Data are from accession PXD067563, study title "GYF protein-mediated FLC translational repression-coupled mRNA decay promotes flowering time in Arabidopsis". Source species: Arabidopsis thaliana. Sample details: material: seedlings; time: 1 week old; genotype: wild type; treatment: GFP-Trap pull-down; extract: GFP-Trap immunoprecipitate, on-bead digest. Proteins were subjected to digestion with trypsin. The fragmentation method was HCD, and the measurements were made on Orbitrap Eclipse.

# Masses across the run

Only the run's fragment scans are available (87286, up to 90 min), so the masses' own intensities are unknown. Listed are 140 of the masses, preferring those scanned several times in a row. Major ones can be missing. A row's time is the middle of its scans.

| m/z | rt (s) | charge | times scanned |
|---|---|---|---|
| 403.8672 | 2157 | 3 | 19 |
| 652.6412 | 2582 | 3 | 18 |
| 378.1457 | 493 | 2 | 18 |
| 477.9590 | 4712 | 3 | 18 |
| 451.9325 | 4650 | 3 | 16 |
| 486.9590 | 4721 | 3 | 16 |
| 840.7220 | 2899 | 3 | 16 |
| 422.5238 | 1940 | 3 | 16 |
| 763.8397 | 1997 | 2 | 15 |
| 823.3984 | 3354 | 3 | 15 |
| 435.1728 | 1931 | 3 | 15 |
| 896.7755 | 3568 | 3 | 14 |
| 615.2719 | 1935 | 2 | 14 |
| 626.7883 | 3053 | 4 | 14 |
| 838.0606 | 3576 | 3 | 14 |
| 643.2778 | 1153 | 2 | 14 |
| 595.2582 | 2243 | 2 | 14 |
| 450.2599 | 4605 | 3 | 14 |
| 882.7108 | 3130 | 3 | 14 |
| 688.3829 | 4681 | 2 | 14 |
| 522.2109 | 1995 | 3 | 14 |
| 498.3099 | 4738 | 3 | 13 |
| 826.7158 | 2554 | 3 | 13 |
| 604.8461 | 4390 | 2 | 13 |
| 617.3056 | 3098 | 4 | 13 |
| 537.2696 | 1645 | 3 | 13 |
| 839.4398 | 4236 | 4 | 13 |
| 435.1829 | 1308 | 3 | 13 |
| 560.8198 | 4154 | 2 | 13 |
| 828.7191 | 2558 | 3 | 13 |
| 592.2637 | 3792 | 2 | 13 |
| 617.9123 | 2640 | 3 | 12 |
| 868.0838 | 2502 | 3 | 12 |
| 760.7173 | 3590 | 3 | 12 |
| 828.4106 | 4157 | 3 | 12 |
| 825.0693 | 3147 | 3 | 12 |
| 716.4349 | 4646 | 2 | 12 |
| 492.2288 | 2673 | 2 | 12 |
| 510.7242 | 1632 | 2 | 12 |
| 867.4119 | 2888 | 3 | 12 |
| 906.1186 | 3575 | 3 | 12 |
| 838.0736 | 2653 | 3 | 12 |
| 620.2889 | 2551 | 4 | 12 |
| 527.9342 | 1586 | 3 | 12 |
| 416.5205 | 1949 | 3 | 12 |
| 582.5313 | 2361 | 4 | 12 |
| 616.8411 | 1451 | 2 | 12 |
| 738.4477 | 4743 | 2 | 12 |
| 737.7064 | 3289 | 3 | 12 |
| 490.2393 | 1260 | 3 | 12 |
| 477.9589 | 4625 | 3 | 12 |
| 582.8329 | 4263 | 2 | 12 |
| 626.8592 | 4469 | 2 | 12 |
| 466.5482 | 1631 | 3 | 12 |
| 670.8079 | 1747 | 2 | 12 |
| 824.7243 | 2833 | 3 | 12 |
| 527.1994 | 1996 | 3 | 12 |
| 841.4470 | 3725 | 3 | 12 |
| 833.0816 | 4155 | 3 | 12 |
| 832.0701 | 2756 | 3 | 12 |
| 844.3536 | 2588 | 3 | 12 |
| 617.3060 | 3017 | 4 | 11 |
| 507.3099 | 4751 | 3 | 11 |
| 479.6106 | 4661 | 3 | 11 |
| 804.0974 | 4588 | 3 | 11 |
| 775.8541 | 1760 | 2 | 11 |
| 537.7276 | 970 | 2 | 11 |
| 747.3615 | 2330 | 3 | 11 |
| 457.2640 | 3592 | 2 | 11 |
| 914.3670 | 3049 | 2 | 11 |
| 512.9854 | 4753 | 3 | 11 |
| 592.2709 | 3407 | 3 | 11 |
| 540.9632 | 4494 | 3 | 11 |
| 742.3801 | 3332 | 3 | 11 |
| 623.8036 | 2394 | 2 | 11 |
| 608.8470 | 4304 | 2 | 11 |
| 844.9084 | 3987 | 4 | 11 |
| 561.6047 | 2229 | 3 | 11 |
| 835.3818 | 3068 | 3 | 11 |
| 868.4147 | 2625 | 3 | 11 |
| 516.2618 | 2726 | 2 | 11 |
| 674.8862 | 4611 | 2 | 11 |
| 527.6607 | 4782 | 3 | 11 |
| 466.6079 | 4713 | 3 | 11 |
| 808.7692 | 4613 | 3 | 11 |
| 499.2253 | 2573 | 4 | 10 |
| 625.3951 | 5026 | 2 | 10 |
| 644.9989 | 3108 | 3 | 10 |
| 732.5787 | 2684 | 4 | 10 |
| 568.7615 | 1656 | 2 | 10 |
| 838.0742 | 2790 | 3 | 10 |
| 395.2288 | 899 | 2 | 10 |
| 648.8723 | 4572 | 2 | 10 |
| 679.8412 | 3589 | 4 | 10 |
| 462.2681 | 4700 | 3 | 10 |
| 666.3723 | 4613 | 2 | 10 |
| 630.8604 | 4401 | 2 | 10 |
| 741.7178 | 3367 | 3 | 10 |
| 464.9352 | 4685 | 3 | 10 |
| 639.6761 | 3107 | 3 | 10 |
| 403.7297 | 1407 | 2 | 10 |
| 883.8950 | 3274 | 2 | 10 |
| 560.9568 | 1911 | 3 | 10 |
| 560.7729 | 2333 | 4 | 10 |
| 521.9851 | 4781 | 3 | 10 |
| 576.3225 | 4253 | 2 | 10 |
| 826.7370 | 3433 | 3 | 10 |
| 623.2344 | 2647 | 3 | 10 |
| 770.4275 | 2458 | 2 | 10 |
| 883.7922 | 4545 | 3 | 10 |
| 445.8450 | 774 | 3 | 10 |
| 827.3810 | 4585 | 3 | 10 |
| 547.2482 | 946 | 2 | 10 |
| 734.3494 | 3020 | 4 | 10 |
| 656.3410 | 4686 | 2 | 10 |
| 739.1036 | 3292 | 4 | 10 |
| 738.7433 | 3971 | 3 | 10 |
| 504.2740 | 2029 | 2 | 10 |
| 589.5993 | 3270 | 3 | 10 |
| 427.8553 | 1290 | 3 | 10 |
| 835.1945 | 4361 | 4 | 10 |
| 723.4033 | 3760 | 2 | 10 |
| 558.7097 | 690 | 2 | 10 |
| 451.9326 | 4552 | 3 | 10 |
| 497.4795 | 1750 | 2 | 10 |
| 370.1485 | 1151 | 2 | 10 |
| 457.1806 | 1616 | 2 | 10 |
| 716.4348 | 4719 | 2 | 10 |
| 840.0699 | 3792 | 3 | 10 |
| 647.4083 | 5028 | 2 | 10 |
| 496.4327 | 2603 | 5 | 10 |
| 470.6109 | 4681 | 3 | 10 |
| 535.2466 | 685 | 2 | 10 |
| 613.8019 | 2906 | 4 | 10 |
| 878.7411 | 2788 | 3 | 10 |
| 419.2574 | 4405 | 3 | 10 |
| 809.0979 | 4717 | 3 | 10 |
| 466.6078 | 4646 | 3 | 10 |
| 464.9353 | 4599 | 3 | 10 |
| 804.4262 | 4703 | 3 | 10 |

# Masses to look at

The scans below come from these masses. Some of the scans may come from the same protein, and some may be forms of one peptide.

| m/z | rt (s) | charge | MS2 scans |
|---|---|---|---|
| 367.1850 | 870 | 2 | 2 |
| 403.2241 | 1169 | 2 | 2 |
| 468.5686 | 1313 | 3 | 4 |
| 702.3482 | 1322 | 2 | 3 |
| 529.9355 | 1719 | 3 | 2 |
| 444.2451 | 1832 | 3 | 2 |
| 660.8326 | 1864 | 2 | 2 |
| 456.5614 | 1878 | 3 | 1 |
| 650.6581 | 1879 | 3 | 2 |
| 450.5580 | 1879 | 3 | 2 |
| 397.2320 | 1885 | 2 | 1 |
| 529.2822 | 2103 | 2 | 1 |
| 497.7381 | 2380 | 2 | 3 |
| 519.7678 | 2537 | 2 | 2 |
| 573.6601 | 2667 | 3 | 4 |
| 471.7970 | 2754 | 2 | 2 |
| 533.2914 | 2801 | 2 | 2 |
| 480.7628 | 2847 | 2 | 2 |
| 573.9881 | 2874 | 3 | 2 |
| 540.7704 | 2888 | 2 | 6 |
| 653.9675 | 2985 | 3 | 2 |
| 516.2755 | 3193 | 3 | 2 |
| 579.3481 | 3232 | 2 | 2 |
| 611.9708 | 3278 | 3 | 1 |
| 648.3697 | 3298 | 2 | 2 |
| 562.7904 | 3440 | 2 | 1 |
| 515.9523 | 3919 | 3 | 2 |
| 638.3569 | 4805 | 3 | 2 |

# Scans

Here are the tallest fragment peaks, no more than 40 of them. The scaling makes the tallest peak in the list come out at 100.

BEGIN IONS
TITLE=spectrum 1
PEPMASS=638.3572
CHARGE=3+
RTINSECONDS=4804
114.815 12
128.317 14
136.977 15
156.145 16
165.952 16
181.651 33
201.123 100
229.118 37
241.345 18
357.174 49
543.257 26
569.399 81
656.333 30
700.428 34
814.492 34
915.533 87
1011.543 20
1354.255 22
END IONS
Possible sequences:
1. DIQWLQTITNMPILVK - 0.90
Protein: (S)-2-hydroxy-acid oxidase (AT9943_LOCUS11023, A0A7G2EKV9)
Identified fragments:
201.12 a2
229.12 b2
357.17 b3
543.26 b4
569.40 y5
656.33 b5
814.49 y7
915.53 y8

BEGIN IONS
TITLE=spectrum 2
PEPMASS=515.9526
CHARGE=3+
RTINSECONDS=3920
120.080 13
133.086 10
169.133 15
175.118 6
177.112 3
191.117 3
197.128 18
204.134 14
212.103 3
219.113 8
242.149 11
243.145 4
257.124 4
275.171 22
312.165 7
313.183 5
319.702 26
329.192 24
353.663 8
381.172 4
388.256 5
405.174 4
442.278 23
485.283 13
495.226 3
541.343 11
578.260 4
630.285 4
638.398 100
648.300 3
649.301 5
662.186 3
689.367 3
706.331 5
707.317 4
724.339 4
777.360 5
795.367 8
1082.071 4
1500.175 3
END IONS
Possible sequences:
1. FAFEQTAIPVIPGR - 0.99
Protein: Proline--tRNA ligase, chloroplastic/mitochondrial (OVA6, Q9FYR6)
Identified fragments:
120.08 Imm-F
169.13 PV-CO internal
175.12 y1
191.12 a2
197.13 PV internal
219.11 b2
312.17 y3-NH3
319.70 y6(2+)
329.19 y3
405.17 FEQ internal
442.28 y4
495.23 b4
541.34 y5
638.40 y6
724.34 b6
777.36 b7-H2O
795.37 b7

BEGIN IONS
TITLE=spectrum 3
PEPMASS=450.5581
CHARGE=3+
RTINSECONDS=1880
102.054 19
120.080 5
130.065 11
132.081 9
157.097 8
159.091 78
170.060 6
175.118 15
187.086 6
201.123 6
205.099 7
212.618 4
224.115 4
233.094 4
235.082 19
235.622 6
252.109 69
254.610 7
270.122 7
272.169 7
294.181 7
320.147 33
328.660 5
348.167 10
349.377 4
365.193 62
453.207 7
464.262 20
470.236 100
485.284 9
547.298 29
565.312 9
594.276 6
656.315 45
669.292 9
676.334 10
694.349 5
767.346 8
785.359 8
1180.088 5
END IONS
Possible sequences:
1. NHIVTEWDT(-h2o)PR - 0.55
2. NHIVTEWD(-h2o)TPR - 0.35
Protein: (S)-2-hydroxy-acid oxidase (AT9943_LOCUS11023, A0A7G2EKV9)
Identified fragments (top candidate):
102.05 Imm-E
159.09 Imm-W
175.12 y1
201.12 VT internal
224.12 a2
235.08 b2-NH3
235.62 y4(2+)
252.11 b2
272.17 y2
320.15 y5-NH3(2+)
328.66 y5(2+)
348.17 b3-NH3
365.19 b3
453.21 y4-NH3
464.26 b4
470.24 y4
547.30 b5-H2O
565.31 b5
656.32 y5
676.33 b6-H2O
694.35 b6
767.35 y6-H2O
785.36 y6

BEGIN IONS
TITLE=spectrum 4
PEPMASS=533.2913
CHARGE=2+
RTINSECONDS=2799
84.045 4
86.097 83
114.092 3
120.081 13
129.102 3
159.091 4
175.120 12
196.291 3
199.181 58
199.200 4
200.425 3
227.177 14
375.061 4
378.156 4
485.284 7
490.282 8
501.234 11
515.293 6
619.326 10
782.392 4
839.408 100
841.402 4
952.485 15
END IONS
Possible sequences:
1. IIGYEMAIR - 0.99
Protein: Pre-mRNA-processing factor 39-1 (PRP39-1, Q93ZR3)
Identified fragments:
84.05 Imm-E-H2O
86.10 Imm-L/I
175.12 y1
199.18 a2
227.18 b2
490.28 y4
619.33 y5
782.39 y6
839.41 y7

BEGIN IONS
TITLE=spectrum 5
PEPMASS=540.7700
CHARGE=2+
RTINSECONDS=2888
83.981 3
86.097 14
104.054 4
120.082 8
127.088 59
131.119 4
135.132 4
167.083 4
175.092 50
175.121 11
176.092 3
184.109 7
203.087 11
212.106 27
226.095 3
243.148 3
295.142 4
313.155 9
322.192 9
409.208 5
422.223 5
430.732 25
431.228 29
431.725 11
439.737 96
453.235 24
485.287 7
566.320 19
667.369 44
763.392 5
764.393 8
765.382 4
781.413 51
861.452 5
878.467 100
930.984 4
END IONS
Possible sequences:
1. AMPNTLMFR - 0.99
Protein: Transketolase-1, chloroplastic (TKL-1, Q8RWV0)
Identified fragments:
86.10 Imm-L/I
104.05 Imm-M
120.08 Imm-F
175.09 a2
175.12 y1
184.11 PN-CO internal
203.09 b2
212.11 PN internal
295.14 PNT-H2O internal
313.16 PNT internal
322.19 y2
430.73 y7-H2O(2+)
431.23 y7-NH3(2+)
439.74 y7(2+)
453.24 y3
566.32 y4
667.37 y5
764.39 y6-NH3
781.41 y6
878.47 y7

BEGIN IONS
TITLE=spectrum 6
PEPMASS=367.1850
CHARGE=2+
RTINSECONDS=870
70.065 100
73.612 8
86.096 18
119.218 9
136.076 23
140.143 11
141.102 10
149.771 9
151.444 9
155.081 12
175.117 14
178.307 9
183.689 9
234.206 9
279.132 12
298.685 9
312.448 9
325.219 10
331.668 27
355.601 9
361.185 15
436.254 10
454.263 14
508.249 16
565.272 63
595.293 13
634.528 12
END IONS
Possible sequences:
1. APGFGER - 0.90
Protein: Chaperonin 60 subunit beta 2, chloroplastic (CPN60B2, Q9LJE4) (or a close relative)
Identified fragments:
70.07 Imm-P
141.10 a2
155.08 PG internal
175.12 y1
331.67 y6(2+)
361.19 y3
508.25 y4
565.27 y5

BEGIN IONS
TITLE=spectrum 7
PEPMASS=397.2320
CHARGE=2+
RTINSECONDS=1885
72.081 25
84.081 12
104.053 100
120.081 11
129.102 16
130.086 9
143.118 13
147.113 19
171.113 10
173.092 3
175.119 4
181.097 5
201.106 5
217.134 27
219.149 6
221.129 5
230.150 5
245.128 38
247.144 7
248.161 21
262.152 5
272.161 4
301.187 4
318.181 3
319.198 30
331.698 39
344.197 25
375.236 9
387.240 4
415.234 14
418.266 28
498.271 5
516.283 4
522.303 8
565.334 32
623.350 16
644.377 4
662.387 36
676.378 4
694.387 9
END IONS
Possible sequences:
1. VATFLSR - 0.99
Protein: UTP--glucose-1-phosphate uridylyltransferase 2 (UGP2, Q9M9P3)
Identified fragments:
72.08 Imm-V
120.08 Imm-F
143.12 a2
171.11 b2
175.12 y1
262.15 y2
272.16 b3
375.24 y3
522.30 y4
623.35 y5
676.38 y6-H2O
694.39 y6
Probable second peptide in the scan: MPFVATK [z=2] - y1 147.11, y2 248.16, y3 319.20, y4 418.27, y5 565.33, y6 662.39

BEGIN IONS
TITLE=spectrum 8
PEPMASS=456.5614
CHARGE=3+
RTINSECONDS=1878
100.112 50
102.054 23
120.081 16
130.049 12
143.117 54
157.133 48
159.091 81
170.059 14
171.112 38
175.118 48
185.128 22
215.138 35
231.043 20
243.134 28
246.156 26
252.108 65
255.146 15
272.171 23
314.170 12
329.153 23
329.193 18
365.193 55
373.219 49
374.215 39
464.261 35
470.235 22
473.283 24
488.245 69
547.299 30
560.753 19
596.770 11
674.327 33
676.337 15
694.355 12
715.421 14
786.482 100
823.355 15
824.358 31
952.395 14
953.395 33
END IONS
Possible sequences:
1. NHIVTEWDTPR - 0.99
Protein: (S)-2-hydroxy-acid oxidase (AT9943_LOCUS11023, A0A7G2EKV9)
Identified fragments:
102.05 Imm-E
159.09 Imm-W
175.12 y1
252.11 b2
255.15 y2-NH3
272.17 y2
329.15 y5-NH3(2+)
365.19 b3
373.22 y3
464.26 b4
470.24 y4-H2O
488.25 y4
547.30 b5-H2O
674.33 y5
676.34 b6-H2O
694.36 b6

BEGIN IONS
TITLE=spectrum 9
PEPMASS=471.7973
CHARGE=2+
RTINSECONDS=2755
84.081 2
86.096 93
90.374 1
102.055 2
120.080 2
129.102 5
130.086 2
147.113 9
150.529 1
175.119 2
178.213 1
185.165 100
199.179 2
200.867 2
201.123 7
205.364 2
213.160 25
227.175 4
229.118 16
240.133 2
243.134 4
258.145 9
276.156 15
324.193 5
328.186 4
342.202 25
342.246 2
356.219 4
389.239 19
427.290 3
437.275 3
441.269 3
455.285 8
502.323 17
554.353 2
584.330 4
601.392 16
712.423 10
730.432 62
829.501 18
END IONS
Possible sequences:
1. LVEVLLEK - 0.99
Protein: ATP-dependent zinc metalloprotease FTSH 2, chloroplastic (FTSH2, O80860)
Identified fragments:
84.08 Imm-K-NH3
86.10 Imm-L/I
102.06 Imm-E
129.10 y1-H2O
130.09 y1-NH3
147.11 y1
185.17 a2
199.18 LL-CO internal
201.12 VE-CO internal
213.16 b2
227.18 LL internal
229.12 VE internal
243.13 LE internal
258.15 y2-H2O
276.16 y2
324.19 b3-H2O
328.19 VEV internal
342.20 b3
356.22 LLE internal
389.24 y3
441.27 b4
455.29 EVLL internal
502.32 y4
554.35 b5
601.39 y5
712.42 y6-H2O
730.43 y6
829.50 y7

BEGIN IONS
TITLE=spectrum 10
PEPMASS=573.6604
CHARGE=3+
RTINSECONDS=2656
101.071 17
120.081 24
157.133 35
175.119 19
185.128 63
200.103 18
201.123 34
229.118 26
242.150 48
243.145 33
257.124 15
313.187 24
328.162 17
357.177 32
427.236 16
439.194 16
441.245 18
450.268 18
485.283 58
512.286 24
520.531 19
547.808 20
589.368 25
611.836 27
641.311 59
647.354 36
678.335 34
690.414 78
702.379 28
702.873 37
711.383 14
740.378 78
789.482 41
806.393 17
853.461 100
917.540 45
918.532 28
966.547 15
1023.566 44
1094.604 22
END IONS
Possible sequences:
1. IAIQAGAAGIIVSNHGAR - 0.99
Protein: (S)-2-hydroxy-acid oxidase (AT9943_LOCUS11023, A0A7G2EKV9) (or a close relative)
Identified fragments:
101.07 Imm-Q
157.13 a2
175.12 y1
185.13 b2
200.10 QA internal
242.15 IQ internal
257.12 QAG internal
313.19 AIQ internal
328.16 QAGA internal
427.24 y8(2+)
512.29 y10(2+)
547.81 y11(2+)
611.84 y13(2+)
641.31 y6
647.35 y14(2+)
702.38 y15-H2O(2+)
702.87 y15-NH3(2+)
711.38 y15(2+)
740.38 y7
853.46 y8
966.55 y9
1023.57 y10
1094.60 y11
Probable second peptide in the scan: VEQVTSLLTR [z=2] - b2 229.12, b3 357.18, y5 589.37, y6 690.41, y7 789.48, y8 917.54

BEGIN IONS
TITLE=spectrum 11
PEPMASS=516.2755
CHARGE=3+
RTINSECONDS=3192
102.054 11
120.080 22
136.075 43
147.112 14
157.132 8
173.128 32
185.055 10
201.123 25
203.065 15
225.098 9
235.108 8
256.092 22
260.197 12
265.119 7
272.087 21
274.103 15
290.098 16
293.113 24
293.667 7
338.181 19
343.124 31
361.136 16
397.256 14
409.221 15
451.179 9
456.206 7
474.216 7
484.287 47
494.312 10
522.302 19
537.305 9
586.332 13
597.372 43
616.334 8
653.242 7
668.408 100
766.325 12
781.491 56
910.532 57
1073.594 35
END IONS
Possible sequences:
1. LSDSAYEIALSHIK - 0.99
Protein: ATP-dependent zinc metalloprotease FTSH 2, chloroplastic (FTSH2, O80860)
Identified fragments:
102.05 Imm-E
136.08 Imm-Y
147.11 y1
173.13 a2
185.06 SD-H2O internal
201.12 b2
203.07 SD internal
225.10 SH internal
235.11 AY internal
256.09 DSA-H2O internal
260.20 y2
265.12 YE-CO internal
272.09 SDS-H2O internal
274.10 DSA internal
290.10 SDS internal
293.11 YE internal
338.18 LSH internal
361.14 SDSA internal
397.26 y3
409.22 ALSH internal
451.18 SAYE internal
456.21 b5-H2O
474.22 b5
484.29 y4
537.31 y9(2+)
597.37 y5
616.33 y11(2+)
668.41 y6
766.33 b7
781.49 y7
910.53 y8
1073.59 y9

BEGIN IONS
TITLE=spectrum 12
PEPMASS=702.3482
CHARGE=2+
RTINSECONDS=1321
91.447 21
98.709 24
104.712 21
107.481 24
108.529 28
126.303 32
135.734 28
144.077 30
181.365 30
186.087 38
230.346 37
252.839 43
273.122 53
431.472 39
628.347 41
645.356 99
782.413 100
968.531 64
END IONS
Possible sequences:
1. ANSYSVHGAALGEK - 0.90
Protein: Transketolase-1, chloroplastic (TKL-1, Q8RWV0) (or a close relative)
Identified fragments:
186.09 b2
273.12 b3
645.36 y7
782.41 y8
968.53 y10

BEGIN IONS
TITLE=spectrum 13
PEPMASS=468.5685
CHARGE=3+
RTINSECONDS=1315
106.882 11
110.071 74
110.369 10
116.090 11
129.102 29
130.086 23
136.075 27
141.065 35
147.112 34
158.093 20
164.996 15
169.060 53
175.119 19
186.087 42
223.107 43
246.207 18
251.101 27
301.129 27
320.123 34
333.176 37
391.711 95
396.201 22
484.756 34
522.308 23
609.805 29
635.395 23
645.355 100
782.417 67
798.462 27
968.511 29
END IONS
The same neutral mass as scan 12, at another charge and at about the same time. The peaks in common include that scan's b2, y7, y8 and y10.
Possible sequences:
1. ANSYSVHGAALGEK - 0.90
Protein: Transketolase-1, chloroplastic (TKL-1, Q8RWV0) (or a close relative)
Identified fragments:
110.07 Imm-H
129.10 y1-H2O
130.09 y1-NH3
136.08 Imm-Y
147.11 y1
158.09 a2
169.06 b2-NH3
186.09 b2
223.11 SY-CO internal
251.10 SY internal
333.18 y3
391.71 y8(2+)
484.76 y10(2+)
609.81 y12(2+)
645.36 y7
782.42 y8
968.51 y10

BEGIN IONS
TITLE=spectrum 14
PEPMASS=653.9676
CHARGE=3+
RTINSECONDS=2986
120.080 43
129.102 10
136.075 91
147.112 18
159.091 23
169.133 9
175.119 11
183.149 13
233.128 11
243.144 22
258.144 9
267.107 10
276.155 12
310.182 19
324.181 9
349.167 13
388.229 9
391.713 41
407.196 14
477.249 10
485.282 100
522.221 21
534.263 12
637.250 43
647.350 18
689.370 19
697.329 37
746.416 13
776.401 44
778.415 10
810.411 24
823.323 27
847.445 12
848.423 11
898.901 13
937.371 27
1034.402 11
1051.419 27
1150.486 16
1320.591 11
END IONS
Possible sequences:
1. YPIEHGIVNNWDDMEK - 0.99
Protein: Actin-1 (ACT1, P0CJ46) (or a close relative)
Identified fragments:
129.10 y1-H2O
136.08 Imm-Y
147.11 y1
159.09 Imm-W
233.13 a2
258.14 y2-H2O
267.11 EH internal
276.16 y2
349.17 b6(2+)
407.20 y3
477.25 PIEH internal
522.22 y4
534.26 PIEHG internal
637.25 y5
647.35 PIEHGI internal
697.33 b6
810.41 b7
823.32 y6
898.90 y15(2+)
937.37 y7
1034.40 y8-NH3
1051.42 y8
1150.49 y9
1320.59 y11

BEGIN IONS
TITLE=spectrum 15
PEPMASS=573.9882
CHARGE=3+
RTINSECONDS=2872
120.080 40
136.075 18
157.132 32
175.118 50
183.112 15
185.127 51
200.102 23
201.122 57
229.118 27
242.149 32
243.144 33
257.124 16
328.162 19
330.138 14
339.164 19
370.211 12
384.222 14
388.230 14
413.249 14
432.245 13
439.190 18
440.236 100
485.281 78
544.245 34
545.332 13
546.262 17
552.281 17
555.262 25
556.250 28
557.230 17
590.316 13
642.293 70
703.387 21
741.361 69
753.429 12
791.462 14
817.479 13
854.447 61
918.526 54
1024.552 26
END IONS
Relative to scan 10, this peptide measures about 0.98 Da heavier. Recurring here: that scan's b2 and y1. Moved by the same mass: that scan's y6 to 642.29, y7 to 741.36, y8 to 854.45, y10 to 1024.55.
Possible sequences:
1. IAIQAGAAGIIVSN(deam)HGAR - 0.99
Protein: (S)-2-hydroxy-acid oxidase (AT9943_LOCUS11023, A0A7G2EKV9) (or a close relative)
Identified fragments:
157.13 a2
175.12 y1
185.13 b2
200.10 QA internal
242.15 IQ internal
257.12 QAG internal
328.16 QAGA internal
370.21 IQAG internal
384.22 AIQA internal
439.19 VSN(deam)H internal
440.24 y4
555.26 y5
642.29 y6
741.36 y7
753.43 b9
854.45 y8
1024.55 y10

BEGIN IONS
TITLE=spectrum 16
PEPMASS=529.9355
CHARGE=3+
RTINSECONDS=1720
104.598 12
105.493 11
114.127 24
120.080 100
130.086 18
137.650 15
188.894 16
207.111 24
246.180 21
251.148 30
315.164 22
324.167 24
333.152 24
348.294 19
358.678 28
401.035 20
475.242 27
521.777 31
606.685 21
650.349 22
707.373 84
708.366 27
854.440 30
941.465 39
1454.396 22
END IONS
Possible sequences:
1. LHSHATSFGFQEVK - 0.99
Protein: 2-methoxy-6-polyprenyl-1,4-benzoquinol methylase, mitochondrial (COQ5, Q9LVC8)
Identified fragments:
120.08 Imm-F
130.09 y1-NH3
246.18 y2
251.15 b2
315.16 b6-H2O(2+)
324.17 b6(2+)
358.68 b7-H2O(2+)
475.24 b4
650.35 y5
707.37 y6
854.44 y7
941.47 y8

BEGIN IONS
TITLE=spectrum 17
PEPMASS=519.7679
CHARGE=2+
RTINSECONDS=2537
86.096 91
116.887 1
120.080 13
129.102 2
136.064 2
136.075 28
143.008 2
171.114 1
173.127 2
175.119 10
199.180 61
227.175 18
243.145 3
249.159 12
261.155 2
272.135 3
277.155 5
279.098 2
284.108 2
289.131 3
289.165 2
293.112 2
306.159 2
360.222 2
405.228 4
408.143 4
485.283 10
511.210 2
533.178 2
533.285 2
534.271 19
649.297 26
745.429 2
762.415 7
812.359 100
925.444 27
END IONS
Possible sequences:
1. ILYDEVMR - 0.99
Protein: Transketolase-1, chloroplastic (TKL-1, Q8RWV0)
Identified fragments:
86.10 Imm-L/I
136.08 Imm-Y
175.12 y1
199.18 a2
227.18 b2
249.16 LY-CO internal
277.16 LY internal
279.10 YD internal
289.13 y2-NH3
306.16 y2
405.23 y3
534.27 y4
649.30 y5
812.36 y6
925.44 y7

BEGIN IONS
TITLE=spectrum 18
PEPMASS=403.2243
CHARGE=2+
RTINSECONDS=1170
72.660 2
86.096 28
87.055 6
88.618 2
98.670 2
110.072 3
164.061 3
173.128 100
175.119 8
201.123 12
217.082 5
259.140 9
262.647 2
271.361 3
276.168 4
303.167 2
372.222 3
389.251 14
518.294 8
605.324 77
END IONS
Possible sequences:
1. SLSEITR - 0.50
2. SISEITR - 0.50
Protein: (S)-2-hydroxy-acid oxidase (AT9943_LOCUS11023, A0A7G2EKV9)
Identified fragments (top candidate):
86.10 Imm-L/I
173.13 a2
175.12 y1
201.12 b2
217.08 SE internal
259.14 y2-NH3
276.17 y2
303.17 y5(2+)
372.22 y3-NH3
389.25 y3
518.29 y4
605.32 y5

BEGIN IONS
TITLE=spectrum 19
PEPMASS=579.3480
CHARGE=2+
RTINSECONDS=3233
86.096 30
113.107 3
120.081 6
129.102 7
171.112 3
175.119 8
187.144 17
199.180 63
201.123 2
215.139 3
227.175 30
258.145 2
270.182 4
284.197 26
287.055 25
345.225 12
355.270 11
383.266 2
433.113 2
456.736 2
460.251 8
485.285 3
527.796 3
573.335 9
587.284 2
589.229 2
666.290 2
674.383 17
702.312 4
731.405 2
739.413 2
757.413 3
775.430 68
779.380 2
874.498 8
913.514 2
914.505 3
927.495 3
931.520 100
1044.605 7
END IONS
Possible sequences:
1. LLGVTTLDVAR - 0.99
Protein: Malate dehydrogenase 2, peroxisomal (PMDH2, Q9ZP05)
Identified fragments:
86.10 Imm-L/I
171.11 LG internal
175.12 y1
187.14 TL-CO internal
199.18 a2
201.12 VT internal
215.14 TL internal
227.18 b2
258.15 GVT internal
270.18 LGV internal
284.20 b3
345.23 y3
355.27 a4
383.27 b4
460.25 y4
573.34 y5
674.38 y6
757.41 y7-H2O
775.43 y7
874.50 y8
913.51 y9-H2O
931.52 y9
1044.61 y10

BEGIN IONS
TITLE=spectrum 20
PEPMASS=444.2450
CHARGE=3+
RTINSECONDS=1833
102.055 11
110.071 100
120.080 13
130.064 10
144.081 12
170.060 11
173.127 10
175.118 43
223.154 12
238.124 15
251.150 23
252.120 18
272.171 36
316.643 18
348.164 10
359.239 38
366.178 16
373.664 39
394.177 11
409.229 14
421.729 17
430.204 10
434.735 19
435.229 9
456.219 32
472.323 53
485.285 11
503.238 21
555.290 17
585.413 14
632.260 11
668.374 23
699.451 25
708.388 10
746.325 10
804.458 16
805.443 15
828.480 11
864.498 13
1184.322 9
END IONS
Possible sequences:
1. HLDHENIIAIR - 0.99
Protein: Mitogen-activated protein kinase 3 (MPK3, Q39023)
Identified fragments:
102.06 Imm-E
110.07 Imm-H
175.12 y1
223.15 a2
251.15 b2
252.12 b4(2+)
316.64 b5(2+)
348.16 b3-H2O
359.24 y3
366.18 b3
373.66 b6(2+)
430.20 b7(2+)
472.32 y4
503.24 b4
585.41 y5
699.45 y6
746.33 b6
828.48 y7

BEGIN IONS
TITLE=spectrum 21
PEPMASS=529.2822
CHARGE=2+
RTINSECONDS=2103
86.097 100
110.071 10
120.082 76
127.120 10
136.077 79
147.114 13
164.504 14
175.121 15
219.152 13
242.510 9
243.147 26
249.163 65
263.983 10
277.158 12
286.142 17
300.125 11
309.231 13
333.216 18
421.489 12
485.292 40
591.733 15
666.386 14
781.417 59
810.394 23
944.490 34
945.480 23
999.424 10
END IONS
Possible sequences:
1. IYDAVYSVK - 0.99
Protein: 2-methoxy-6-polyprenyl-1,4-benzoquinol methylase, mitochondrial (COQ5, Q9LVC8)
Identified fragments:
86.10 Imm-L/I
136.08 Imm-Y
147.11 y1
249.16 a2
277.16 b2
286.14 DAV internal
333.22 y3
666.39 y6
781.42 y7
944.49 y8

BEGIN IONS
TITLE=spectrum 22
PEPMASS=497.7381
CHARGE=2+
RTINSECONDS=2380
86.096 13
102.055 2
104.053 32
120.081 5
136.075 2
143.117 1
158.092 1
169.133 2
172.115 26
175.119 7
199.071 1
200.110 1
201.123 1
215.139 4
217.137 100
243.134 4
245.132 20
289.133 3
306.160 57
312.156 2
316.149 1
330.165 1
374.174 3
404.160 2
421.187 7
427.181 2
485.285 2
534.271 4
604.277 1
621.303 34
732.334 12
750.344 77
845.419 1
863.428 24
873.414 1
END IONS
Possible sequences:
1. MLESLDMR - 0.99
Protein: DEAD-box ATP-dependent RNA helicase 56 (RH56, Q9LFN6)
Identified fragments:
86.10 Imm-L/I
102.06 Imm-E
104.05 Imm-M
158.09 y1-NH3
175.12 y1
201.12 SL internal
215.14 LE-CO internal
217.14 a2
243.13 LE internal
245.13 b2
289.13 y2-NH3
306.16 y2
312.16 LES-H2O internal
316.15 SLD internal
330.17 LES internal
374.17 b3
404.16 y3-NH3
421.19 y3
534.27 y4
604.28 y5-NH3
621.30 y5
732.33 y6-H2O
750.34 y6
845.42 y7-H2O
863.43 y7

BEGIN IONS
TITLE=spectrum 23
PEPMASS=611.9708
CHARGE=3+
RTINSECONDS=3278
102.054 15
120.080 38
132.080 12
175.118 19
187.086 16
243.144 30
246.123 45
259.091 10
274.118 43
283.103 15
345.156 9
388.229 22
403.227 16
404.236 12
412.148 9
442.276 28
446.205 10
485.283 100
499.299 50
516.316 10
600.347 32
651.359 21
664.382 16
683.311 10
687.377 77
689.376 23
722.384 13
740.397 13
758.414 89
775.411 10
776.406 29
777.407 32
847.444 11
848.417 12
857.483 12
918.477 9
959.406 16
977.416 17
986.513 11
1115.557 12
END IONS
Possible sequences:
1. SWATSSVEEVASTGPGIR - 0.99
Protein: (S)-2-hydroxy-acid oxidase (AT9943_LOCUS11023, A0A7G2EKV9) (or a close relative)
Identified fragments:
102.05 Imm-E
175.12 y1
246.12 a2
259.09 EE internal
274.12 b2
345.16 b3
442.28 y4
446.21 b4
499.30 y5
600.35 y6
687.38 y7
740.40 y8-H2O
758.41 y8
857.48 y9
959.41 b9-H2O
977.42 b9
1115.56 y11

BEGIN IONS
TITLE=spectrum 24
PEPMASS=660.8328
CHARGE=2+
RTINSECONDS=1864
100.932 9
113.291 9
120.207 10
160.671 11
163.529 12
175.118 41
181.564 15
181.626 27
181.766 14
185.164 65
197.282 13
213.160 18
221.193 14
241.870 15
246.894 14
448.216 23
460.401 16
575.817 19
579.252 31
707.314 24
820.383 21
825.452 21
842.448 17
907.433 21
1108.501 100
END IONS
Possible sequences:
1. LVSNSLQMGTDR - 0.99
Protein: 5'-3' exoribonuclease 3 (XRN3, Q9FQ03)
Identified fragments:
175.12 y1
185.16 a2
213.16 b2
448.22 y4
579.25 y5
707.31 y6
820.38 y7
907.43 y8
1108.50 y10

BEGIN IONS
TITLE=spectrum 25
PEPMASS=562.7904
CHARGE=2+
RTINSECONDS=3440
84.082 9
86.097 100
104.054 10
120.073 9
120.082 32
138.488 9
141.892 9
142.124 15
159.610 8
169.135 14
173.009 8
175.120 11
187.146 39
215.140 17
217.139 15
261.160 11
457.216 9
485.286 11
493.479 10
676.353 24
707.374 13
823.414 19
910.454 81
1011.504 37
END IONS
Possible sequences:
1. ITSFDWSLR - 0.99
Protein: BTB/POZ domain-containing protein At5g41330 (At5g41330, Q9FN67)
Identified fragments:
86.10 Imm-L/I
120.08 Imm-F
175.12 y1
187.15 a2
215.14 b2
676.35 y5
823.41 y6
910.45 y7
1011.50 y8

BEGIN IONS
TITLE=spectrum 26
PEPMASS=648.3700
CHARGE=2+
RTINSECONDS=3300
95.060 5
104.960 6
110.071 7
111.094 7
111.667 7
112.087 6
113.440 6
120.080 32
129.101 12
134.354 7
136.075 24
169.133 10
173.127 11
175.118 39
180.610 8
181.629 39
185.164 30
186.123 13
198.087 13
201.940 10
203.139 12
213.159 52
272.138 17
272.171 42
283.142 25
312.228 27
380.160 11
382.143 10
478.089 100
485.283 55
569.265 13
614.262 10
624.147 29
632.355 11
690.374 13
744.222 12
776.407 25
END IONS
Possible sequences: no reliable match

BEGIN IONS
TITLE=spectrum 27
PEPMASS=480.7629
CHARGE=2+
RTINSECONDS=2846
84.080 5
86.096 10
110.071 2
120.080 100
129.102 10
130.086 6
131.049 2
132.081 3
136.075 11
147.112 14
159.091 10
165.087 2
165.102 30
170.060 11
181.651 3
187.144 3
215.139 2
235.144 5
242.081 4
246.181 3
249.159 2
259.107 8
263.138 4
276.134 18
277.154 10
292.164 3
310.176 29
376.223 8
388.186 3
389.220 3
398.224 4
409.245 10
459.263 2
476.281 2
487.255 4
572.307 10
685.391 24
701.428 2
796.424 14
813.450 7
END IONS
Possible sequences:
1. FQLYVYK - 0.99
Protein: (S)-2-hydroxy-acid oxidase (AT9943_LOCUS11023, A0A7G2EKV9) (or a close relative)
Identified fragments:
84.08 Imm-K-NH3
86.10 Imm-L/I
120.08 Imm-F
129.10 y1-H2O
130.09 y1-NH3
136.08 Imm-Y
147.11 y1
235.14 YV-CO internal
249.16 LY-CO internal
259.11 b2-NH3
263.14 YV internal
276.13 b2
277.15 LY internal
292.16 y2-H2O
310.18 y2
376.22 LYV internal
389.22 b3
409.25 y3
572.31 y4
685.39 y5
796.42 y6-NH3
813.45 y6

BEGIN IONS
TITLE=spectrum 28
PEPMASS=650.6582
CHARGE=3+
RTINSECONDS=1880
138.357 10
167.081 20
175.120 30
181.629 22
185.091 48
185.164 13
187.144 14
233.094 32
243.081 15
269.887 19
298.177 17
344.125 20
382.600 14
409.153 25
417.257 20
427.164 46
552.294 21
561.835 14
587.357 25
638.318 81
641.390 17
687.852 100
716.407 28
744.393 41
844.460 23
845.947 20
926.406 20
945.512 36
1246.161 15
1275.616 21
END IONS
Possible sequences:
1. EMTTIVGDGTTQEAVNKR - 0.99
Protein: Chaperonin 60 subunit beta 2, chloroplastic (CPN60B2, Q9LJE4)
Identified fragments:
175.12 y1
233.09 a2
243.08 b2-H2O
344.13 b3-H2O
417.26 y3
552.29 y10(2+)
587.36 y5
638.32 y12(2+)
687.85 y13(2+)
716.41 y6
744.39 y14(2+)
844.46 y7
945.51 y8
1275.62 y12

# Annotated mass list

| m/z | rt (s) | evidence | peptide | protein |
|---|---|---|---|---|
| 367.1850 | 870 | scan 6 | APGFGER | CPN60B2 (or a close relative) |
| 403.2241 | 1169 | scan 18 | SLSEITR (I or L uncertain) | (S)-2-hydroxy-acid oxidase (A0A7G2EKV9) |
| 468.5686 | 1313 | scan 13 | ANSYSVHGAALGEK | TKL-1 (or a close relative) |
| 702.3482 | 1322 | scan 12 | ANSYSVHGAALGEK | TKL-1 (or a close relative) |
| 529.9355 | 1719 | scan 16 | LHSHATSFGFQEVK | COQ5 |
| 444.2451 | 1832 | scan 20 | HLDHENIIAIR | MPK3 |
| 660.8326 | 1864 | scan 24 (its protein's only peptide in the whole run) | LVSNSLQMGTDR | XRN3 (rests on one peptide) |
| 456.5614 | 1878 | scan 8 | NHIVTEWDTPR | (S)-2-hydroxy-acid oxidase (A0A7G2EKV9) |
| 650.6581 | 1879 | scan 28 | EMTTIVGDGTTQEAVNKR | CPN60B2 |
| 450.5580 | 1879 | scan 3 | NHIVTEWDT(-h2o)PR (site uncertain) | (S)-2-hydroxy-acid oxidase (A0A7G2EKV9) |
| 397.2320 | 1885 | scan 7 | VATFLSR | UGP2 |
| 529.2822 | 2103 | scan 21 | IYDAVYSVK | COQ5 |
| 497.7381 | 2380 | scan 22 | MLESLDMR | RH56 |
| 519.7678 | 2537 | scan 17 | ILYDEVMR | TKL-1 |
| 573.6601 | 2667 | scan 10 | IAIQAGAAGIIVSNHGAR | (S)-2-hydroxy-acid oxidase (A0A7G2EKV9) (or a close relative) |
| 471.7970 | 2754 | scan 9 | LVEVLLEK | FTSH2 |
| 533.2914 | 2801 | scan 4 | IIGYEMAIR | PRP39-1 |
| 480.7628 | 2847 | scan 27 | FQLYVYK | (S)-2-hydroxy-acid oxidase (A0A7G2EKV9) (or a close relative) |
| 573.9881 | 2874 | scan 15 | IAIQAGAAGIIVSN(deam)HGAR | (S)-2-hydroxy-acid oxidase (A0A7G2EKV9) (or a close relative) |
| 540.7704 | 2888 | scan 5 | AMPNTLMFR | TKL-1 |
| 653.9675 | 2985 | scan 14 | YPIEHGIVNNWDDMEK | ACT1 (or a close relative) |
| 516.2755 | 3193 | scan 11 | LSDSAYEIALSHIK | FTSH2 |
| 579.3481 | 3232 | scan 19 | LLGVTTLDVAR | PMDH2 |
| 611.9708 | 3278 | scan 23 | SWATSSVEEVASTGPGIR | (S)-2-hydroxy-acid oxidase (A0A7G2EKV9) (or a close relative) |
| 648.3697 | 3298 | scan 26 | unassigned | - |
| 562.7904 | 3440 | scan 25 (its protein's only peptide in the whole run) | ITSFDWSLR | At5g41330 (rests on one peptide) |
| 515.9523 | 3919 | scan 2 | FAFEQTAIPVIPGR | OVA6 |
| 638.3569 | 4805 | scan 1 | DIQWLQTITNMPILVK | (S)-2-hydroxy-acid oxidase (A0A7G2EKV9) |

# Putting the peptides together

- Scans 1, 3, 8, 10, 15, 18, 23 and 27: 6 peptides of (S)-2-hydroxy-acid oxidase (AT9943_LOCUS11023, A0A7G2EKV9). These scans cover residues 107-124, 126-132, 215-230, 240-257 and 345-362 of its 744 residues. 3 of the peptides could also come from a close relative.
- Scans 5, 12, 13 and 17: 3 peptides of Transketolase-1, chloroplastic (TKL-1, Q8RWV0). These scans cover residues 116-123, 334-347 and 562-570 of its 741 residues. 1 of the peptides could also come from a close relative.
- Scans 6 and 28: 2 peptides of Chaperonin 60 subunit beta 2, chloroplastic (CPN60B2, Q9LJE4). These scans cover residues 328-334 and 378-395 of its 596 residues. 1 of the peptides could also come from a close relative.
- Scans 9 and 11: 2 peptides of ATP-dependent zinc metalloprotease FTSH 2, chloroplastic (FTSH2, O80860). These scans cover residues 625-638 and 647-654 of its 695 residues.
- Scans 16 and 21: 2 peptides of 2-methoxy-6-polyprenyl-1,4-benzoquinol methylase, mitochondrial (COQ5, Q9LVC8). These scans cover residues 24-37 and 101-109 of its 288 residues.